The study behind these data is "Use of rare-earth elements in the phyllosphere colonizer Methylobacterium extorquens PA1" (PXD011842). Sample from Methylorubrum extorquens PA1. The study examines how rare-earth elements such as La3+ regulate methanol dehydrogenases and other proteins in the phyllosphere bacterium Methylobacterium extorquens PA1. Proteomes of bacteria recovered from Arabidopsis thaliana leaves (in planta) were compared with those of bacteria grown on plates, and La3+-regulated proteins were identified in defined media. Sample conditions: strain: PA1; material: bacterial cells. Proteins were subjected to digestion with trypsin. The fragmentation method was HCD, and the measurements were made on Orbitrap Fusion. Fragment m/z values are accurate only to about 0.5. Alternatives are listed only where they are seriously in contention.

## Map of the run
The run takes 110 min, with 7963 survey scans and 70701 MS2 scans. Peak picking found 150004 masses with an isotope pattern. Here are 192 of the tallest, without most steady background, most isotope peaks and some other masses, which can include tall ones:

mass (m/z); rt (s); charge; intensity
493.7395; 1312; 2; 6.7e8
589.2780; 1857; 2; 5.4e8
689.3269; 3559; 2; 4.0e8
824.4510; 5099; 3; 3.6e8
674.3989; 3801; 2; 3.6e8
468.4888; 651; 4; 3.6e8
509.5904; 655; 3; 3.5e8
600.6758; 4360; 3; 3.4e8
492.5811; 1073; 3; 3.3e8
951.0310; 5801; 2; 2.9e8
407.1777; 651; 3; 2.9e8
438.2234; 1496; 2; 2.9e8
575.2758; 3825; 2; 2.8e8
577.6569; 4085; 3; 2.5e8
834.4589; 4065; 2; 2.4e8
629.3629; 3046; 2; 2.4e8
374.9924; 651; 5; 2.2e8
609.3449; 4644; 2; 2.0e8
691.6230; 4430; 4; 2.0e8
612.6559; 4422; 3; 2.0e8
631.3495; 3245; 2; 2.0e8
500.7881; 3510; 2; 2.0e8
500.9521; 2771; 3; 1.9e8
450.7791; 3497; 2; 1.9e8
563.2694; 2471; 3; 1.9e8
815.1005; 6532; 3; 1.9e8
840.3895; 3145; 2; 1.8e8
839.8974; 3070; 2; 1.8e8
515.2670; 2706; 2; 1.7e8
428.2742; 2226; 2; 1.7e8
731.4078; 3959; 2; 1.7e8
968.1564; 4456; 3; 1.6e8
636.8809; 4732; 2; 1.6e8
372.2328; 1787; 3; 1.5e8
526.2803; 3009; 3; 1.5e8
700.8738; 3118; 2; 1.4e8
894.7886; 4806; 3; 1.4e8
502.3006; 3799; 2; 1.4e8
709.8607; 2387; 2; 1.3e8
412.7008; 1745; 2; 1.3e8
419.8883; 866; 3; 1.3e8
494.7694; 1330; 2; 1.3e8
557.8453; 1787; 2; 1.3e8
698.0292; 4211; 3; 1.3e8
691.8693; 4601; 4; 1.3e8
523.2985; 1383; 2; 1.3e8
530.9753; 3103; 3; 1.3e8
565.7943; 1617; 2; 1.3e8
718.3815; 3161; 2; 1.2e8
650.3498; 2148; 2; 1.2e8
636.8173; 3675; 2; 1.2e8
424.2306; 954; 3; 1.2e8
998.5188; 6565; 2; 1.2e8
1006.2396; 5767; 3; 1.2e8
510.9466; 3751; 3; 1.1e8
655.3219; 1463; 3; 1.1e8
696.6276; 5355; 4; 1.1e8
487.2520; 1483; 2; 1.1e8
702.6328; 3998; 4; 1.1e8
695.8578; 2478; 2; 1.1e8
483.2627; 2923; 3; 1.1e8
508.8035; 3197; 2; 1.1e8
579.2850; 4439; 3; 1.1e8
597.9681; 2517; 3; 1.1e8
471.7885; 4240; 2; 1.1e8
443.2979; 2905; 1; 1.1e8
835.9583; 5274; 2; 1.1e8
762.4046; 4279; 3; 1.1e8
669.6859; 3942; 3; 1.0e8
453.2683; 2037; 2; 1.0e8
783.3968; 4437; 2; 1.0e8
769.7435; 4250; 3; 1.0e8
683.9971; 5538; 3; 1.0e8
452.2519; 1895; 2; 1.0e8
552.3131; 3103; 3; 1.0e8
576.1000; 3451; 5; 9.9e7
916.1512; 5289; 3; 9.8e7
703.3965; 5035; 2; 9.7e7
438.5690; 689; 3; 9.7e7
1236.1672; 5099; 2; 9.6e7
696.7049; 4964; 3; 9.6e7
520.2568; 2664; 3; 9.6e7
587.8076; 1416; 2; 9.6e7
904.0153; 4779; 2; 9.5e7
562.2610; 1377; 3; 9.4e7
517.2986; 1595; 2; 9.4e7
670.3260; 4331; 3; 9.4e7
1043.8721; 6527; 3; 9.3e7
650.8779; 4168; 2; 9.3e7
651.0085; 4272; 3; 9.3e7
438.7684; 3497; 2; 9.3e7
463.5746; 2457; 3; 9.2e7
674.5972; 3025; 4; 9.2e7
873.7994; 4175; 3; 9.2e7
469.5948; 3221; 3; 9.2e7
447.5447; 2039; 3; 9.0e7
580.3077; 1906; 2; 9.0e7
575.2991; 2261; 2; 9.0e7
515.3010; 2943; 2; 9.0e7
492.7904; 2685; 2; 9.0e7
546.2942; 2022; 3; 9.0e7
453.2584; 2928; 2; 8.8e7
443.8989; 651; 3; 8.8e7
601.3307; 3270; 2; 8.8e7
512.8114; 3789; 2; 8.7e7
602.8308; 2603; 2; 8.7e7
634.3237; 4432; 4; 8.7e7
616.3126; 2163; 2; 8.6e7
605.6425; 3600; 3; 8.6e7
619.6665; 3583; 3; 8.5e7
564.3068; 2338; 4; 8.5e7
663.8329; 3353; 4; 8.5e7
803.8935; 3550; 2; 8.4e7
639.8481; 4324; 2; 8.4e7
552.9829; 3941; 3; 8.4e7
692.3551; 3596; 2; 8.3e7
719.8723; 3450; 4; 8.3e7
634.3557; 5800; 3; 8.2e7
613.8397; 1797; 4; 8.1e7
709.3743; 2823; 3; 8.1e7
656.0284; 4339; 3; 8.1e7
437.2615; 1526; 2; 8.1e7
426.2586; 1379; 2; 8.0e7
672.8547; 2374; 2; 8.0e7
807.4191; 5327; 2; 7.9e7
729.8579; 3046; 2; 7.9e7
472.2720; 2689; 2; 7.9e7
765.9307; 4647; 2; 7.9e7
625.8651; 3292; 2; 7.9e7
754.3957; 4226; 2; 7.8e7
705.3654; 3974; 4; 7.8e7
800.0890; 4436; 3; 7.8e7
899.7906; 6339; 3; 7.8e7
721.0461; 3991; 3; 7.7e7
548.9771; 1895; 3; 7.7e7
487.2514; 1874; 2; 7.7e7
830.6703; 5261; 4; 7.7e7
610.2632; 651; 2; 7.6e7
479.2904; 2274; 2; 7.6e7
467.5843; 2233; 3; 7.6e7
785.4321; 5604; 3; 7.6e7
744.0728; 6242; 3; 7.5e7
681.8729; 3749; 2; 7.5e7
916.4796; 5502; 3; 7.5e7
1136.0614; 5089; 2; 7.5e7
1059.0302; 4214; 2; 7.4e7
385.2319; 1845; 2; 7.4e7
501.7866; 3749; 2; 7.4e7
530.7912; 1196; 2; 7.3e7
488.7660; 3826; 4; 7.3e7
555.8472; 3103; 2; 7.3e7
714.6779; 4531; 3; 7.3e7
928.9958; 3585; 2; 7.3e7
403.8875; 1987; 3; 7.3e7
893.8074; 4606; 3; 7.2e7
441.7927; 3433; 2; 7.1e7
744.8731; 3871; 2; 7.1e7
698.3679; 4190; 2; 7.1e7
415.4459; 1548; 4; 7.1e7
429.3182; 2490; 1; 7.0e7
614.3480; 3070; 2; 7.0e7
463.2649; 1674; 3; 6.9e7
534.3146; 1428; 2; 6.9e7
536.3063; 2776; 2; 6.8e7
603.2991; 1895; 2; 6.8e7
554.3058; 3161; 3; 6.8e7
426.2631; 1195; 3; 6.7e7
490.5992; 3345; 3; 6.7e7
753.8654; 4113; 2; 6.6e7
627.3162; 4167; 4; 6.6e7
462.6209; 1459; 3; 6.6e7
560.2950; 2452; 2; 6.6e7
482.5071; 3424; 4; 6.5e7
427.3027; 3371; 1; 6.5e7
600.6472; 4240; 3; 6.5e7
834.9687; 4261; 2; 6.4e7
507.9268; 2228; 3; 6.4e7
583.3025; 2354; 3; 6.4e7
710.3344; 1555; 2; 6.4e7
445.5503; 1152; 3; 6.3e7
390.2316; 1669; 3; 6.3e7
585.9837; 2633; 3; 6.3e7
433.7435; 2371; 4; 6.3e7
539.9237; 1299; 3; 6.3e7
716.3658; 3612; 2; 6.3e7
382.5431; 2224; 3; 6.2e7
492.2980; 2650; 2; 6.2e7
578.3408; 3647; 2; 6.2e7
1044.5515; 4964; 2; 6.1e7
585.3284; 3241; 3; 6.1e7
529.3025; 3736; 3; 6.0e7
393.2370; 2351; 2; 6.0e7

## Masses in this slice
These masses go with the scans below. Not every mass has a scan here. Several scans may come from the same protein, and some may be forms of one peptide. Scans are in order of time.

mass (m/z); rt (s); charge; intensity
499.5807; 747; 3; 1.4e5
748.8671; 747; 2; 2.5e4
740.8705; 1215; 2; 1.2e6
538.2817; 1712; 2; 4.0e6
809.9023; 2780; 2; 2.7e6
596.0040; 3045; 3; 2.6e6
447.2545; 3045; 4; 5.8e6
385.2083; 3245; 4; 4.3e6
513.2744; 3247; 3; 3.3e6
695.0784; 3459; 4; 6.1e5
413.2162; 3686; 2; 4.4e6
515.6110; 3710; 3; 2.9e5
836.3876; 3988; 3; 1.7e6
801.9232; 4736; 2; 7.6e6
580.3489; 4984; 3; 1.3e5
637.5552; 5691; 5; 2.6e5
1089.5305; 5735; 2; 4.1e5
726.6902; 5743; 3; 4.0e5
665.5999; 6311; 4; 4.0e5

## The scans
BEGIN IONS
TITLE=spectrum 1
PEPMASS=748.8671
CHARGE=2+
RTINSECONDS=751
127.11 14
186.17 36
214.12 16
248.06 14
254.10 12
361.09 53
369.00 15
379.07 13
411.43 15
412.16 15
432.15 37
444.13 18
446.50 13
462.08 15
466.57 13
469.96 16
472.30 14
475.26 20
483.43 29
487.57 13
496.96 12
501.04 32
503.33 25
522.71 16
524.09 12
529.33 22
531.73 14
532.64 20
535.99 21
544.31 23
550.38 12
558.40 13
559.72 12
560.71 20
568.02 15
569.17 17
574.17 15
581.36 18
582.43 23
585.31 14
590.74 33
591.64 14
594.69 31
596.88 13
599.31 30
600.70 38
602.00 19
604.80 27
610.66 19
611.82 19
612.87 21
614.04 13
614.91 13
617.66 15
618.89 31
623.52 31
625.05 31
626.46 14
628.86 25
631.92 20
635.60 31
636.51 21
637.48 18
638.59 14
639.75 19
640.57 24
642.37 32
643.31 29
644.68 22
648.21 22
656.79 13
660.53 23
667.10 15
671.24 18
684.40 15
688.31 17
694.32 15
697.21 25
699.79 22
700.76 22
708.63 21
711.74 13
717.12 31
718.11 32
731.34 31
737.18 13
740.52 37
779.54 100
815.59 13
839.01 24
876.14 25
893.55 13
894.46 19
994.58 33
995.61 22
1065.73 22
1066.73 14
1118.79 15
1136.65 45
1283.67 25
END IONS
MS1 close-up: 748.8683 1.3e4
First choice: NVM[+15.9949]AATNPAQAGAHK
Est. probability: 0.99
Assigned peaks: 186.17 a2, 214.12 b2, 361.09 b3, 412.16 y4, 432.15 b4, 475.26 a5, 483.43 y5, 503.33 b5, 642.37 y13++, 779.54 y8, 815.59 b8, 893.55 y9, 994.58 y10, 995.61 y10 13C, 1065.73 y11, 1066.73 y11 13C, 1136.65 y12, 1283.67 y13

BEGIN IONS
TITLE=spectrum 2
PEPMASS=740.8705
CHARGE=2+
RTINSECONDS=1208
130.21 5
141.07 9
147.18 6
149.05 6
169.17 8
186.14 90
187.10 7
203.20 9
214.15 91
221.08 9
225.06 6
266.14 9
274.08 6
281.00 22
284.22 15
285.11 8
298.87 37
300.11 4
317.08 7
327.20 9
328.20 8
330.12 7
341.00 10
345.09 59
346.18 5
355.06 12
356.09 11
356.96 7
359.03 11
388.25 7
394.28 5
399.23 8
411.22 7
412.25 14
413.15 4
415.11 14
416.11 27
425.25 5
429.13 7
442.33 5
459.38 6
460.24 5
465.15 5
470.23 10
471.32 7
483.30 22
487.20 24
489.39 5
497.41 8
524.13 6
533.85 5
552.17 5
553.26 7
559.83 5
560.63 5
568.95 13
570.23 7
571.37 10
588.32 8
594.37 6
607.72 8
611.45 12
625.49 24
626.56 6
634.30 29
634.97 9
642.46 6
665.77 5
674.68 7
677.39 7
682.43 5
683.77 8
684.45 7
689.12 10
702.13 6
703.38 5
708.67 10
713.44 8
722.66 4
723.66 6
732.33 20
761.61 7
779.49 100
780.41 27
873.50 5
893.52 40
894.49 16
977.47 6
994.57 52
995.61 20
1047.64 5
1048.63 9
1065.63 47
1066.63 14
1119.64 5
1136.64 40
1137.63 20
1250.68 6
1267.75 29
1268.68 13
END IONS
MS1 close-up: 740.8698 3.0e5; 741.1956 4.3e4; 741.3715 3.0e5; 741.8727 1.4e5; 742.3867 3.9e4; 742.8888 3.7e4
Against scan 1, the neutral mass is about 15.99 Da lighter. The peaks in common include scan 1's b2, y4, y5, y8, y9, y10, y11 and y12. Shifted by that mass, divided by the ion's charge: scan 1's b3 to 345.09, b4 to 416.11, b5 to 487.20, y13 to 1267.75, y13++ to 634.30.
First choice: NVMAATNPAQAGAHK
Est. probability: 0.99
Assigned peaks: 130.21 y1-NH3, 147.18 y1, 186.14 a2, 214.15 b2, 266.14 y2-H2O, 284.22 y2, 327.20 b3-H2O, 345.09 b3, 388.25 a4, 394.28 y4-H2O, 399.23 b4-NH3, 412.25 y4, 413.15 y4 13C, 416.11 b4, 470.23 b5-NH3, 483.30 y5, 487.20 b5, 568.95 y12++, 570.23 b6-H2O, 571.37 b6-NH3, 588.32 b6, 594.37 y6-NH3, 611.45 y6, 625.49 y13-H2O++, 634.30 y13++, 682.43 y7, 684.45 b7-H2O, 779.49 y8, 780.41 y8 13C, 893.52 y9, 894.49 y9 13C, 977.47 y10-NH3, 994.57 y10, 995.61 y10 13C, 1047.64 y11-H2O, 1048.63 y11-NH3, 1065.63 y11, 1066.63 y11 13C, 1119.64 y12-NH3, 1136.64 y12, 1137.63 y12 13C, 1250.68 y13-NH3, 1267.75 y13, 1268.68 y13 13C

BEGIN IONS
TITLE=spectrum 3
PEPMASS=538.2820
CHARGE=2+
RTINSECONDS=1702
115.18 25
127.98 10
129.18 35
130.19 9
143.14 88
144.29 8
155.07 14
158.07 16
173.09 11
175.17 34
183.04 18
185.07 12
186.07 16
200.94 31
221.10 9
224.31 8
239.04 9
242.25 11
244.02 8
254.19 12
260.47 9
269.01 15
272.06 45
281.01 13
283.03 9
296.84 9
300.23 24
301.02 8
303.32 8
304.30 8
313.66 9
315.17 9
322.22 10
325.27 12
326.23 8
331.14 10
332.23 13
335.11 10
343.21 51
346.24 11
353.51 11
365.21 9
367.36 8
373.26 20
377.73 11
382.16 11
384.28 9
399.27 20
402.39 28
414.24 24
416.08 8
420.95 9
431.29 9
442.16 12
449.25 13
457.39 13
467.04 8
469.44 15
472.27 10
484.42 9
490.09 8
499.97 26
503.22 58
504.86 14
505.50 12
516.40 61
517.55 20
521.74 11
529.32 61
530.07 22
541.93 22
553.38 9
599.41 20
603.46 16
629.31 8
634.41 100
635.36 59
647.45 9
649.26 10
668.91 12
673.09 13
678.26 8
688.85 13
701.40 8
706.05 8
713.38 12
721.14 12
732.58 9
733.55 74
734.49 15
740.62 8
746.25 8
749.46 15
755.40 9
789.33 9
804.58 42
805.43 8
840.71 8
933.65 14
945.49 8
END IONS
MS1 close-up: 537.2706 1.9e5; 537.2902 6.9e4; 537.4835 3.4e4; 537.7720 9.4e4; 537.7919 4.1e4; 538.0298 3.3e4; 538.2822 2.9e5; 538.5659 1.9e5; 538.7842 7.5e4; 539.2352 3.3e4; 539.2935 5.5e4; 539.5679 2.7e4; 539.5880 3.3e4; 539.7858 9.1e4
First choice: AAEAVMTVQR
Est. probability: 0.99
Assigned peaks: 115.18 a2, 143.14 b2, 175.17 y1, 244.02 a3, 254.19 b3-H2O, 272.06 b3, 303.32 y2, 315.17 a4, 325.27 b4-H2O, 343.21 b4, 384.28 y3-H2O, 402.39 y3, 442.16 b5, 503.22 y4, 529.32 precursor-H2O++, 634.41 y5, 733.55 y6, 734.49 y6 13C, 755.40 b8-H2O, 804.58 y7, 805.43 y7 13C, 933.65 y8

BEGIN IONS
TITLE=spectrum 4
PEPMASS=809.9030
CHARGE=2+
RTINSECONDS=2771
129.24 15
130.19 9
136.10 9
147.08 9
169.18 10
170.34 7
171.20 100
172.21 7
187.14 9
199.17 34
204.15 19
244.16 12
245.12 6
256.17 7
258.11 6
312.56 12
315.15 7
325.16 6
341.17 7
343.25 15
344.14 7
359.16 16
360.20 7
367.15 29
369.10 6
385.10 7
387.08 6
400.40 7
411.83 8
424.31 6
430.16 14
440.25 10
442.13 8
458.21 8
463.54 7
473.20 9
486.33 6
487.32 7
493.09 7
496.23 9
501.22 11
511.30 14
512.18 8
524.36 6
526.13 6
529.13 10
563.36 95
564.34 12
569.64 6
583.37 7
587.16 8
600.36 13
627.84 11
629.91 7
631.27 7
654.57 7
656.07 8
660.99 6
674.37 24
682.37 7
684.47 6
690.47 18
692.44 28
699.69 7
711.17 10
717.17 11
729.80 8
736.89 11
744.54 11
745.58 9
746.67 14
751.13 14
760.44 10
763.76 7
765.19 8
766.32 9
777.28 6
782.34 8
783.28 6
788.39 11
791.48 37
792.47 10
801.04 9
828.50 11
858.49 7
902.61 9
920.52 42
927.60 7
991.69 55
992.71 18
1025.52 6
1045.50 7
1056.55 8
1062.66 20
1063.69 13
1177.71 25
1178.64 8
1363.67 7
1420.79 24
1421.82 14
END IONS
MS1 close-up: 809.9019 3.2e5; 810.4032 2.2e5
First choice: VVGGEDAAEVEPVYGK
Est. probability: 0.99
Assigned peaks: 129.24 y1-H2O, 136.10 immonium Y, 147.08 y1, 171.20 a2, 187.14 y2-NH3, 199.17 b2, 204.15 y2, 256.17 b3, 367.15 y3, 424.31 b5-H2O, 442.13 b5, 496.23 y9++, 563.36 y5, 564.34 y5 13C, 600.36 a7, 674.37 y6-H2O, 692.44 y6, 711.17 y14++, 760.44 y15++, 791.48 y7, 792.47 y7 13C, 801.04 precursor-H2O++, 828.50 b9, 920.52 y8, 927.60 b10, 991.69 y9, 992.71 y9 13C, 1045.50 y10-NH3, 1056.55 b11, 1062.66 y10, 1063.69 y10 13C, 1177.71 y11, 1178.64 y11 13C, 1363.67 y13, 1420.79 y14, 1421.82 y14 13C

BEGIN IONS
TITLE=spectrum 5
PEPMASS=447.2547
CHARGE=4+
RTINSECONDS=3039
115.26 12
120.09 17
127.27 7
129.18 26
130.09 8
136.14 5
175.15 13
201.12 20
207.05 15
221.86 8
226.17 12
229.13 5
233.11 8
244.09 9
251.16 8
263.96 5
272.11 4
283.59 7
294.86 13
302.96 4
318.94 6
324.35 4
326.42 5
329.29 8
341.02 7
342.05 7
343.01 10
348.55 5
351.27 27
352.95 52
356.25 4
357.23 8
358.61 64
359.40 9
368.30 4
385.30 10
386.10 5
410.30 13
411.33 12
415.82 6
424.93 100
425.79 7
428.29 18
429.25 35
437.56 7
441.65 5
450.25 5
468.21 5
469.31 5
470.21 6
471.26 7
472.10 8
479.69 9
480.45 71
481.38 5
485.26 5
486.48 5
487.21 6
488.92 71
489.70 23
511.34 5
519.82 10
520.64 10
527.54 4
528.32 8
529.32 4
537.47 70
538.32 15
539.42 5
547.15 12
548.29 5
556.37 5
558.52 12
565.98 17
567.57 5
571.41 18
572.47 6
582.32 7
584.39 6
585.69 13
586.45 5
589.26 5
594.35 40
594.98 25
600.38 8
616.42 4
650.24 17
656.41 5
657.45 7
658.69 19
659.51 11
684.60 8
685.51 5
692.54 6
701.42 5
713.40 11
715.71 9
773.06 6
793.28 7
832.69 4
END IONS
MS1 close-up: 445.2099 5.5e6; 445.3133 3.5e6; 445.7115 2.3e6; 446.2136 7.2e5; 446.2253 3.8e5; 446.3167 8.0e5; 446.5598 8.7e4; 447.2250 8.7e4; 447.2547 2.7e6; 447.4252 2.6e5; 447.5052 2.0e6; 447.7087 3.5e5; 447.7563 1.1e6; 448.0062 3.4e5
First choice: IKDIEGGPQFLSGLRR
Est. probability: 0.99
Assigned peaks: 120.09 immonium F, 175.15 y1, 294.86 y5++, 351.27 y6++, 358.61 y9+++, 424.93 y7++, 488.92 y8++, 537.47 y9++, 558.52 y15+++, 565.98 y10++, 571.41 y5-NH3 or a5, 594.35 y11++, 656.41 b6, 701.42 y6, 713.40 b7, 715.71 y13++

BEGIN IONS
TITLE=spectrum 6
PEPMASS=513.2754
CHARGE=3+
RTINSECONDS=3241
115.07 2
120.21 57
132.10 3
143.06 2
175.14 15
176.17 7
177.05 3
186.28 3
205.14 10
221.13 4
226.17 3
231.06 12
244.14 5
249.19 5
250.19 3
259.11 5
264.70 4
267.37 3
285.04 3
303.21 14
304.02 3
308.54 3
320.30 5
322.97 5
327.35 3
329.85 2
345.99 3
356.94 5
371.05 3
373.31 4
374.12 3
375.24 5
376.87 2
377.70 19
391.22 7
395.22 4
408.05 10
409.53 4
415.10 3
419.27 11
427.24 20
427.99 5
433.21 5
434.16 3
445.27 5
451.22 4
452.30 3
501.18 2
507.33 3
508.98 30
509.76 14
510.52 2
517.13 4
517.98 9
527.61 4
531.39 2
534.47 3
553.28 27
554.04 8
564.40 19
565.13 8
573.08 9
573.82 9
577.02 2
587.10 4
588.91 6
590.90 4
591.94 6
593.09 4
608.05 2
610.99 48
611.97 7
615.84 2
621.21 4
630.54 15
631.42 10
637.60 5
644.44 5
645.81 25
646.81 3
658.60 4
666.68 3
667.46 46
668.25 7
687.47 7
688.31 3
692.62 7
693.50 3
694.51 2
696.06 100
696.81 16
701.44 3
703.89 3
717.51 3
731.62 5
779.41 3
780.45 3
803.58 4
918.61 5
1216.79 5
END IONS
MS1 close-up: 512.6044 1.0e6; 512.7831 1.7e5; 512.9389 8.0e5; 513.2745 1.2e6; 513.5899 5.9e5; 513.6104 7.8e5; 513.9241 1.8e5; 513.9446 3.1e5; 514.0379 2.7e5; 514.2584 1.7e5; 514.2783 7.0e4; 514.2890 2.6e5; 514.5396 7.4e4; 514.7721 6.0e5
First choice: FGLDAFRAEVEKR
Est. probability: 0.99
Assigned peaks: 120.21 immonium F, 175.14 y1, 205.14 b2, 303.21 y2, 433.21 b4, 508.98 y8-H2O++, 517.98 y8++, 531.39 y4, 553.28 y9++, 610.99 y10++, 667.46 y11++, 696.06 y12++

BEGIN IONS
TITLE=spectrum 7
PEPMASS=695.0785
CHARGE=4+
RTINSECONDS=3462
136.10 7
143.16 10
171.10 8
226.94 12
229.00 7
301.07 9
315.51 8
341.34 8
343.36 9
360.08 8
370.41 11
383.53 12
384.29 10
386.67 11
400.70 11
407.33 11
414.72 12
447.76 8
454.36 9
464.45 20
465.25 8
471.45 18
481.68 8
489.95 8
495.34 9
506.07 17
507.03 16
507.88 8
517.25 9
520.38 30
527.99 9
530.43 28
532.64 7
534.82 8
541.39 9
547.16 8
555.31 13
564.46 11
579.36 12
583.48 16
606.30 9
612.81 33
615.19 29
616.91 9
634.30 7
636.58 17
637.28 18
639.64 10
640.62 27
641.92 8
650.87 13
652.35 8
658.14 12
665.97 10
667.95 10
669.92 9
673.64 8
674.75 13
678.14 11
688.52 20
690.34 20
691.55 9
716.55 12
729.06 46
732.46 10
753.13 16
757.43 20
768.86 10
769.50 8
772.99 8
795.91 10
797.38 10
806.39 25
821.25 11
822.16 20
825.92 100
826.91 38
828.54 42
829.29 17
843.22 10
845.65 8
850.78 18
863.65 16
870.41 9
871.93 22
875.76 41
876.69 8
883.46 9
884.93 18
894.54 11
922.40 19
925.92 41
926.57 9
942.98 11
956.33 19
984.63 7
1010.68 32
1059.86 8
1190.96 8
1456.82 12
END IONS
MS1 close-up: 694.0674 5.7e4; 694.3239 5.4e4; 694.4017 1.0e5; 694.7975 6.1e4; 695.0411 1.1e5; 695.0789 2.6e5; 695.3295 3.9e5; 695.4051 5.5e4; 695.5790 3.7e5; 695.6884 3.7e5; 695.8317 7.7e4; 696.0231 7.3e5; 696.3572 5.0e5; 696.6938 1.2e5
First choice: NRVTGWNVTVGGGMGMTHGETDTFPR
Est. probability: 0.99
Assigned peaks: 136.10 b2++, 370.41 b3, 454.36 b4-NH3, 464.45 b8++, 471.45 b4, 520.38 y4, 530.43 y9++, 564.46 b10++, 650.87 y19+++, 768.86 y14++, 797.38 y15++, 825.92 y16++, 828.54 b7, 875.76 y17++, 922.40 y8, 925.92 y18++, 1010.68 b9-H2O

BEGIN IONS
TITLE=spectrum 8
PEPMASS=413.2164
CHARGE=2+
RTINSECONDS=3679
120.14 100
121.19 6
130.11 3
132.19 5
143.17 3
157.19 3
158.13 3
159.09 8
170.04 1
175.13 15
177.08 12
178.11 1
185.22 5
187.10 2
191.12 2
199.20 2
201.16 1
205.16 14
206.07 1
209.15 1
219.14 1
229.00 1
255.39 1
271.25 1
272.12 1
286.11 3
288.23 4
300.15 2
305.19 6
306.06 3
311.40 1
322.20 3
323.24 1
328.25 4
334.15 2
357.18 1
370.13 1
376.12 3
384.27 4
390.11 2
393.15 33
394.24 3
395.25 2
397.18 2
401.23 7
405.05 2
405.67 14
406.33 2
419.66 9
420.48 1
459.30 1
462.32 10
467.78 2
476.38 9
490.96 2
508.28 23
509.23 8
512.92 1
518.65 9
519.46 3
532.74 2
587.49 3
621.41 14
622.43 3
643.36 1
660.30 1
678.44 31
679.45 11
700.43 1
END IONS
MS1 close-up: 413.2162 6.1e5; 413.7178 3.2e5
First choice: FGLDAFR
Est. probability: 0.99
Assigned peaks: 157.19 y1-H2O, 158.13 y1-NH3, 175.13 y1, 177.08 a2, 205.16 b2, 300.15 b3-H2O, 305.19 y2-NH3, 322.20 y2, 393.15 y3, 394.24 y3 13C, 508.28 y4, 509.23 y4 13C, 621.41 y5, 622.43 y5 13C, 678.44 y6, 679.45 y6 13C

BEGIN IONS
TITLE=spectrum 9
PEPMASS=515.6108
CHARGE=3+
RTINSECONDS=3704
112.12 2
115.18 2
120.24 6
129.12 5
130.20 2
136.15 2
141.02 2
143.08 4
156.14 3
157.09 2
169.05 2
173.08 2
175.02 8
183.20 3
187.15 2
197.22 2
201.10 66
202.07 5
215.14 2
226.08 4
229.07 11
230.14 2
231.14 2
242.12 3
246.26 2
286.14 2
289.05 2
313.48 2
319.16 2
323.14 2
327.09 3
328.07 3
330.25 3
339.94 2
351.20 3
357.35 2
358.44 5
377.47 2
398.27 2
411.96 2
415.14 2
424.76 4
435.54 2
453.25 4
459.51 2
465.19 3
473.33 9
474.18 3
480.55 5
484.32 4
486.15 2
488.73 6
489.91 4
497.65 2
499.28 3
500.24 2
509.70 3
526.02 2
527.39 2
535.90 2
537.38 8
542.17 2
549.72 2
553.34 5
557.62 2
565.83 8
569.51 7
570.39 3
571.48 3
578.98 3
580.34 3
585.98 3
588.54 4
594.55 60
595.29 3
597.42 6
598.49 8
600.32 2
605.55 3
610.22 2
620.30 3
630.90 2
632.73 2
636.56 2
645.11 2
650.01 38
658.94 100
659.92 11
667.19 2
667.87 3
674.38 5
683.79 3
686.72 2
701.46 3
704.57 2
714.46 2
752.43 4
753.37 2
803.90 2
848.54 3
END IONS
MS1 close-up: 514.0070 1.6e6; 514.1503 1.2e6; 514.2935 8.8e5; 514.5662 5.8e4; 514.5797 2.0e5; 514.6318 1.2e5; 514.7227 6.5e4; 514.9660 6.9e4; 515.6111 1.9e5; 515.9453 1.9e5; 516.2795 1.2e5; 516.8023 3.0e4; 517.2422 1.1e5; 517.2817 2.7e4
First choice: DIEGGPQFLSGLRR
Est. probability: 0.99
Assigned peaks: 120.24 immonium F, 175.02 y1, 201.10 a2, 229.07 b2, 358.44 b3, 569.51 b6, 570.39 b6 13C, 588.54 y5, 594.55 y11++, 650.01 y12-H2O++, 658.94 y12++

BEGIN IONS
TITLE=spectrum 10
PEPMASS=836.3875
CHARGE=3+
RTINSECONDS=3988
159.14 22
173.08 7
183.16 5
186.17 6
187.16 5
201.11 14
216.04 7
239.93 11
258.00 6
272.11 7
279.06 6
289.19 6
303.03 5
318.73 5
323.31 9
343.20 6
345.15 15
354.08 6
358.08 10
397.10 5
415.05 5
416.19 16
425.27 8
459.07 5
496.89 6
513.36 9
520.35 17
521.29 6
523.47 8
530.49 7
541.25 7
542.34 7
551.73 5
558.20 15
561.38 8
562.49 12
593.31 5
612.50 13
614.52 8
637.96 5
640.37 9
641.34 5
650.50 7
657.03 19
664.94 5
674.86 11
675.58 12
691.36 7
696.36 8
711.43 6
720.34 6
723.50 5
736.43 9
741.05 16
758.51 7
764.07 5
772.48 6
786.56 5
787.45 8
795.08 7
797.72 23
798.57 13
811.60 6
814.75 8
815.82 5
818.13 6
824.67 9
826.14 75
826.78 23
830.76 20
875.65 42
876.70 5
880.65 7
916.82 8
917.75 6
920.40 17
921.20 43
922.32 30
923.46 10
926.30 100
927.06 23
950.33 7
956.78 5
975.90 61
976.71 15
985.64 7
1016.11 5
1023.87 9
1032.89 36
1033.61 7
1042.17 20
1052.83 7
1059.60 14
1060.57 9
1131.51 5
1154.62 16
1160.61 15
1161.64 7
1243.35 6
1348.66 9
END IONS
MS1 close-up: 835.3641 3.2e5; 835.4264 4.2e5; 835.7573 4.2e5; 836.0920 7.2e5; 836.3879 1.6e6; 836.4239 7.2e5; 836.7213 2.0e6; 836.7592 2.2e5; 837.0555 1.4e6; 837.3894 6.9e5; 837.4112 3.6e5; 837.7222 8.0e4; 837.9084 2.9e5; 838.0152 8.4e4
Compared with scan 7, this peptide measures about 270.14 Da lighter. Shared peaks include scan 7's y4, y16++, y17++ and y18++. Shifted by that mass: scan 7's b4 to 201.11 (b2 here), b7 to 558.20 (b5 here).
First choice: VTGWNVTVGGGMGMTHGETDTFPR
Est. probability: 0.99
Assigned peaks: 159.14 immonium W, 173.08 a2, 183.16 b2-H2O, 201.11 b2, 258.00 b3, 272.11 y2, 416.19 a4, 520.35 y4, 521.29 y4 13C, 541.25 b5-NH3, 558.20 b5, 640.37 b6-NH3, 641.34 b6-NH3 13C, 736.43 y6, 758.51 b7, 797.72 y15++ or y23-H2O+++, 826.14 y16++, 830.76 precursor-H2O+++, 875.65 y17++, 926.30 y18++, 975.90 y19++, 1032.89 y20++, 1059.60 y9, 1060.57 y9 13C, 1160.61 y10, 1161.64 y10 13C, 1348.66 y12

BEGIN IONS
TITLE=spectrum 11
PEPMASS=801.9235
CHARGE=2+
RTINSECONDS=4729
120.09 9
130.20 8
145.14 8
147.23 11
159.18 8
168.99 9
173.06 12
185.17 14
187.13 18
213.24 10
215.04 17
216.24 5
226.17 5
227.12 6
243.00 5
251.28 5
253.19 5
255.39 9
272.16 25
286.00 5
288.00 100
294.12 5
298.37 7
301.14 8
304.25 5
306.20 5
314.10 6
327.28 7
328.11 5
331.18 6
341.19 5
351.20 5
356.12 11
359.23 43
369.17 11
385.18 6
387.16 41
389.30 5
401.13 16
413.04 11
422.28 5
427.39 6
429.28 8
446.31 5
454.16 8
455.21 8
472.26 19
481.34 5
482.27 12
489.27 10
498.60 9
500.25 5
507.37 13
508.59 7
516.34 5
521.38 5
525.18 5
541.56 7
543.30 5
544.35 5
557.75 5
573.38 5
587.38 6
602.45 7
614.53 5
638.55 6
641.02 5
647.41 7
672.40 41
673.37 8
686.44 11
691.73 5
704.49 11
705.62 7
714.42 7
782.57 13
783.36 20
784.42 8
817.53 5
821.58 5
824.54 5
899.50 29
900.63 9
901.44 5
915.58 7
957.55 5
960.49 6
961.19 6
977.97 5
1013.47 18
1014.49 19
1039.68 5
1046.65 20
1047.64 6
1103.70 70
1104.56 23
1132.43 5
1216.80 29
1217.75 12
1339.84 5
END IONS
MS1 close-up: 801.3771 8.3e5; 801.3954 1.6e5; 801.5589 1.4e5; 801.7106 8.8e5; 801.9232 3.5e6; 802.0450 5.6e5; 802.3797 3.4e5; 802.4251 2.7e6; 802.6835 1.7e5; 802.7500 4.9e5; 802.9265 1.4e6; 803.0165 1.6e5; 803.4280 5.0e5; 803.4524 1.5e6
First choice: TADVLGFVQPEDALK
Est. probability: 0.99
Assigned peaks: 120.09 immonium F, 130.20 y1-NH3, 145.14 a2, 147.23 y1, 173.06 b2, 288.00 b3, 331.18 y3, 359.23 a4, 369.17 b4-H2O, 387.16 b4, 401.13 y7++, 429.28 y4-NH3, 446.31 y4, 472.26 a5, 482.27 b5-H2O, 500.25 b5, 672.40 y6, 673.37 y6 13C, 686.44 b7-H2O, 704.49 b7, 705.62 b7 13C, 783.36 y7-NH3, 784.42 y7-NH3 13C, 899.50 y8, 900.63 y8 13C, 1046.65 y9, 1047.64 y9 13C, 1103.70 y10, 1104.56 y10 13C, 1216.80 y11, 1217.75 y11 13C

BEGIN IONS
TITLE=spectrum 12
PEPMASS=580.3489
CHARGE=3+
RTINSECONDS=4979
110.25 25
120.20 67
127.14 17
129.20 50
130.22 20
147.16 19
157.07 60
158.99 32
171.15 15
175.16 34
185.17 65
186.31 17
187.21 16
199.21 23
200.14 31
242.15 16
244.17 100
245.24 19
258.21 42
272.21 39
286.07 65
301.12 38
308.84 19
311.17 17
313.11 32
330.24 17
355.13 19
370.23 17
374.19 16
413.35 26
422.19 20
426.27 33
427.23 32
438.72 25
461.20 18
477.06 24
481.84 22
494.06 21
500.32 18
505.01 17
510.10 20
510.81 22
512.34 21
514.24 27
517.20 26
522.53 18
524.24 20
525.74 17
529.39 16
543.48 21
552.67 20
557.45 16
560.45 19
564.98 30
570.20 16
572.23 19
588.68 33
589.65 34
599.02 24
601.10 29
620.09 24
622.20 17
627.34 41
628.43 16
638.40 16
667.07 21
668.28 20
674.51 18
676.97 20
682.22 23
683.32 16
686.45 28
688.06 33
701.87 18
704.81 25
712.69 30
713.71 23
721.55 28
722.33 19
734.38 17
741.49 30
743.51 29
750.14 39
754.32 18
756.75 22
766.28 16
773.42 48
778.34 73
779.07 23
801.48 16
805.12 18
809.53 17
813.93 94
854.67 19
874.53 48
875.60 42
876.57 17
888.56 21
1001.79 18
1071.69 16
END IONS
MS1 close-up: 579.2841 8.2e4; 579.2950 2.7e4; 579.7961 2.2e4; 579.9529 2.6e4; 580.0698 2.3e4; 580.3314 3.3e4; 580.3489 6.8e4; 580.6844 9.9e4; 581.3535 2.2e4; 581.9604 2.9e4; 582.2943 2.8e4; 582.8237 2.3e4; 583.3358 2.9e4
First choice: IALQLAKDISDTLLPK
Est. probability: 0.99
Assigned peaks: 129.20 y1-H2O, 147.16 y1, 157.07 a2, 185.17 b2, 244.17 y2, 426.27 b4, 601.10 y11++, 686.45 y6, 721.55 y13++ or b7-NH3, 773.42 y7, 778.34 y14++, 813.93 y15++

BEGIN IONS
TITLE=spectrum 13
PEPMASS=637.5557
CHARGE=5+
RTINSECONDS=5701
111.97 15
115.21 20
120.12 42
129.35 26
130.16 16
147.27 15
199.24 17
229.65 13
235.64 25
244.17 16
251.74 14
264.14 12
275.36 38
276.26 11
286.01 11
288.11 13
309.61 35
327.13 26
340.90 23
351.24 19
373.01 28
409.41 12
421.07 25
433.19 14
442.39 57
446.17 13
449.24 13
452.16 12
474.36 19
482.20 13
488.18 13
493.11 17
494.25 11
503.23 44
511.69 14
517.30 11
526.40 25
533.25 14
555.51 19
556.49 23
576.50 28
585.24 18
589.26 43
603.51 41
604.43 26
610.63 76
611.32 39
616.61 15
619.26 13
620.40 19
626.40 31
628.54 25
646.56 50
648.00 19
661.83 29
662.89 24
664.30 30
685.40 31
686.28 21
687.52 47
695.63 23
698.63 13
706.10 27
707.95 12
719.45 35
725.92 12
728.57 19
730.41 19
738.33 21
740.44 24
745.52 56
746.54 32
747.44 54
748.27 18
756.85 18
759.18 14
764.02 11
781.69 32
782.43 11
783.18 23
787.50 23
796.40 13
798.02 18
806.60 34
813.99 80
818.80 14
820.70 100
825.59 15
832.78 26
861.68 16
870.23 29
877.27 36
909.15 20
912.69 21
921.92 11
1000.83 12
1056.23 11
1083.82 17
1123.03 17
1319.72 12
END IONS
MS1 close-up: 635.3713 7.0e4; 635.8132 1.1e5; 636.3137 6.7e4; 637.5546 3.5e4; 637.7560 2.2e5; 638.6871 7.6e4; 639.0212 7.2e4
First choice: FKTVVAVPPSNEVDIFAHDLGFIAILDKK
Est. probability: 0.90
Assigned peaks: 120.12 immonium F, 147.27 y1, 275.36 y2, 503.23 y4, 616.61 y5, 628.54 b6-H2O, 646.56 b6, 687.52 y6, 728.57 b7-NH3, 745.52 b7, 746.54 b7 13C, 781.69 y21+++, 813.99 y22+++, 825.59 b8-NH3

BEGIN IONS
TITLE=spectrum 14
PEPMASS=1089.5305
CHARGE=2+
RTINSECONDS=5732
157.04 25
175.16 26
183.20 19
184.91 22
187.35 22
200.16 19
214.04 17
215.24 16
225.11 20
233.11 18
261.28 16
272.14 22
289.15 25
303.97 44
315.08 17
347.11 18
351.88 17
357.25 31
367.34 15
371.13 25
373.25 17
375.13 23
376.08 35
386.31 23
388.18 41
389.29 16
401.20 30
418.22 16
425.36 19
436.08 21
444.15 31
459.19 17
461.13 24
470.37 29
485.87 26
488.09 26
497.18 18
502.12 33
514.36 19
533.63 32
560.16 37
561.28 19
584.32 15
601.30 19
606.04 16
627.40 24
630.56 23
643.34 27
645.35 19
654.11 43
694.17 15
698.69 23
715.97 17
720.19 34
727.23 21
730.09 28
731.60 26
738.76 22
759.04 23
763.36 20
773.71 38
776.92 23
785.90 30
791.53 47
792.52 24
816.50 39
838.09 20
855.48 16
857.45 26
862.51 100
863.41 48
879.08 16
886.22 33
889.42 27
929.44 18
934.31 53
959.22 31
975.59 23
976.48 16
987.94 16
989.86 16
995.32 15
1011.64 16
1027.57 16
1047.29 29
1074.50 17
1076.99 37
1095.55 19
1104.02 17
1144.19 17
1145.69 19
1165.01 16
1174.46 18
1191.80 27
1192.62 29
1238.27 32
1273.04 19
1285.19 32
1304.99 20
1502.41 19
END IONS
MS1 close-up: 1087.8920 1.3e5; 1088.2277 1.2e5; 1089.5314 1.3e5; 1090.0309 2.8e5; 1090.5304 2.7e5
First choice: TMAAIDSALLDTIAAC[+57.0215]GDVNR
Est. probability: 0.99
Assigned peaks: 157.04 y1-H2O, 175.16 y1, 233.11 b2, 272.14 y2-NH3, 289.15 y2, 303.97 b3, 347.11 a4, 357.25 b4-H2O, 371.13 y3-NH3, 375.13 b4, 388.18 y3, 488.09 b5, 560.16 y5, 720.19 y6, 791.53 y7, 792.52 y7 13C, 862.51 y8, 863.41 y8 13C, 975.59 y9, 976.48 y9 13C, 1174.46 y11-NH3

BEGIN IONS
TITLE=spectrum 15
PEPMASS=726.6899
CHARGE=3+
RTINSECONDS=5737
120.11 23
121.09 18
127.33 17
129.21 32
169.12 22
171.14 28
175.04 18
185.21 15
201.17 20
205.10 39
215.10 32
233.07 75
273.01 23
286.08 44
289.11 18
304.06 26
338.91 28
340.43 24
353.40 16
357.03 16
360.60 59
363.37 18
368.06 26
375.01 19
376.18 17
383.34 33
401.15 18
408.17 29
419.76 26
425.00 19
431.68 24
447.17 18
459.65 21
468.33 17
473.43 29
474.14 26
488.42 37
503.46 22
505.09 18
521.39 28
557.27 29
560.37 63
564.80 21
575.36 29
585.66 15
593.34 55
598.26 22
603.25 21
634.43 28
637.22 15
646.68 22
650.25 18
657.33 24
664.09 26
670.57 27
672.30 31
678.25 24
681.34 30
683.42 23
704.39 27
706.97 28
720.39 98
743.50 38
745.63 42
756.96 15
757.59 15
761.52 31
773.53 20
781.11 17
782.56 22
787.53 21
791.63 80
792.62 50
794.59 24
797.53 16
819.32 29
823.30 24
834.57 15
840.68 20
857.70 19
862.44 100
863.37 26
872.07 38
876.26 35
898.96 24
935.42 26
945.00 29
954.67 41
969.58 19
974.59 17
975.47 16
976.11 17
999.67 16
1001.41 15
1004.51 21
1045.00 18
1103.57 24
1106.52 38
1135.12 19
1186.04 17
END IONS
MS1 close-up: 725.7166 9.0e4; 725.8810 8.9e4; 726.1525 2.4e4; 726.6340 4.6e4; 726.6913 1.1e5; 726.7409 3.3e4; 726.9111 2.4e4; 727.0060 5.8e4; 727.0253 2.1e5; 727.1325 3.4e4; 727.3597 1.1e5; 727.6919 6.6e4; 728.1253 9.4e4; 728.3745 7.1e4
The same neutral mass as scan 14, at another charge and at about the same time. The peaks in common include that scan's b3, b5, y1, y2, y5, y6, y7 and y8.
First choice: TMAAIDSALLDTIAAC[+57.0215]GDVNR
Est. probability: 0.99
Assigned peaks: 175.04 y1, 205.10 a2, 215.10 b2-H2O, 233.07 b2, 289.11 y2, 304.06 b3, 488.42 b5, 503.46 y4, 560.37 y5, 593.34 b12-H2O++, 603.25 b6, 672.30 b7-H2O, 720.39 y6, 743.50 b8-H2O, 761.52 b8, 791.63 y7, 792.62 y7 13C, 862.44 y8, 863.37 y8 13C

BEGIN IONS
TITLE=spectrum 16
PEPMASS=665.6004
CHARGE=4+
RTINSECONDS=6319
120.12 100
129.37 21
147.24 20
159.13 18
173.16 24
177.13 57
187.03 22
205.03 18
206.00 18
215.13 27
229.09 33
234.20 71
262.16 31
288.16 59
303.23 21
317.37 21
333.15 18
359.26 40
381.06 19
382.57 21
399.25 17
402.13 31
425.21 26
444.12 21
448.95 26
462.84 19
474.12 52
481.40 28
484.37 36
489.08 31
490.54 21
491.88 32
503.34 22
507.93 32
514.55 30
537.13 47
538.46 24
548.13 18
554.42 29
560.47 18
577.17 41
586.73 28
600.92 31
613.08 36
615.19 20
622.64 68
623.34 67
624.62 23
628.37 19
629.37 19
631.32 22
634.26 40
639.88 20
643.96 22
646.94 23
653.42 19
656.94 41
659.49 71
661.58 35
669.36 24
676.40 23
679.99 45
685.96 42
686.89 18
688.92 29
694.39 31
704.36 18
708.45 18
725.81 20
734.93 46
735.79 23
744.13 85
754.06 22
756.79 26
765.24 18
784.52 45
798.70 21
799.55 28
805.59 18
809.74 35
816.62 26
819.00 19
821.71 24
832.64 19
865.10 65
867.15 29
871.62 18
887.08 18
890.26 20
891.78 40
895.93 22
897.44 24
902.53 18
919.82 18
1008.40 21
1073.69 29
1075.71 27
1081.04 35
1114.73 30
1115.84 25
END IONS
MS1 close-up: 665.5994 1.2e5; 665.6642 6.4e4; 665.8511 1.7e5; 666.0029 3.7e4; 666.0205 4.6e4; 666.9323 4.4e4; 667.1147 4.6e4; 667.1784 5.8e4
Relative to scan 11, the neutral mass is about 1056.54 Da heavier. The peaks in common include scan 11's b2, b3 and b7.
First choice: TADVLGFVQPEDALKAAEAVMTVQR
Est. probability: 0.99
Assigned peaks: 120.12 immonium F, 173.16 b2, 288.16 b3, 303.23 y2, 402.13 y3, 503.34 y4, 538.46 y10++, 577.17 y16+++, 634.26 y5, 694.39 y13++, 704.36 b7, 816.62 y15++, 865.10 y16++, 1075.71 y10, 1081.04 y20++

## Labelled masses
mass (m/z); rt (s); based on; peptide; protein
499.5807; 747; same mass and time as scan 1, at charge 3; NVM[+15.9949]AATNPAQAGAHK; cysI
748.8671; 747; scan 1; NVM[+15.9949]AATNPAQAGAHK; cysI
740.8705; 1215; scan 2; NVMAATNPAQAGAHK; cysI
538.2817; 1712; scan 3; AAEAVMTVQR; cysI
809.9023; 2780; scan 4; VVGGEDAAEVEPVYGK; cysI
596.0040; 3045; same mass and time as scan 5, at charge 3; IKDIEGGPQFLSGLRR; cysI
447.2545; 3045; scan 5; IKDIEGGPQFLSGLRR; cysI
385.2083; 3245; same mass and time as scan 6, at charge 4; FGLDAFRAEVEKR; cysI
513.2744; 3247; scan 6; FGLDAFRAEVEKR; cysI
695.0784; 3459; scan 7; NRVTGWNVTVGGGMGMTHGETDTFPR; cysI
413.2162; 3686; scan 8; FGLDAFR; cysI
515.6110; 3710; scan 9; DIEGGPQFLSGLRR; cysI
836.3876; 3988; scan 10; VTGWNVTVGGGMGMTHGETDTFPR; cysI
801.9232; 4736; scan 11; TADVLGFVQPEDALK; cysI
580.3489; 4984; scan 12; IALQLAKDISDTLLPK; cysI
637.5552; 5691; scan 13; FKTVVAVPPSNEVDIFAHDLGFIAILDKK; cysI
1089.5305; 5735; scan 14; TMAAIDSALLDTIAAC[+57.0215]GDVNR; cysI
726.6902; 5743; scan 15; TMAAIDSALLDTIAAC[+57.0215]GDVNR; cysI
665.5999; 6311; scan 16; TADVLGFVQPEDALKAAEAVMTVQR; cysI

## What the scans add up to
- Scans 1, 2, 3, 4, 5, 6, 7, 8, 9, 10, 11, 12, 13, 14, 15 and 16: 14 peptides of Sulfite reductase [NADPH] hemoprotein beta-component (cysI, A9W4X6, Methylorubrum extorquens). These scans cover residues 162-213, 227-242, 249-328, 348-360 and 401-416 of its 612 residues.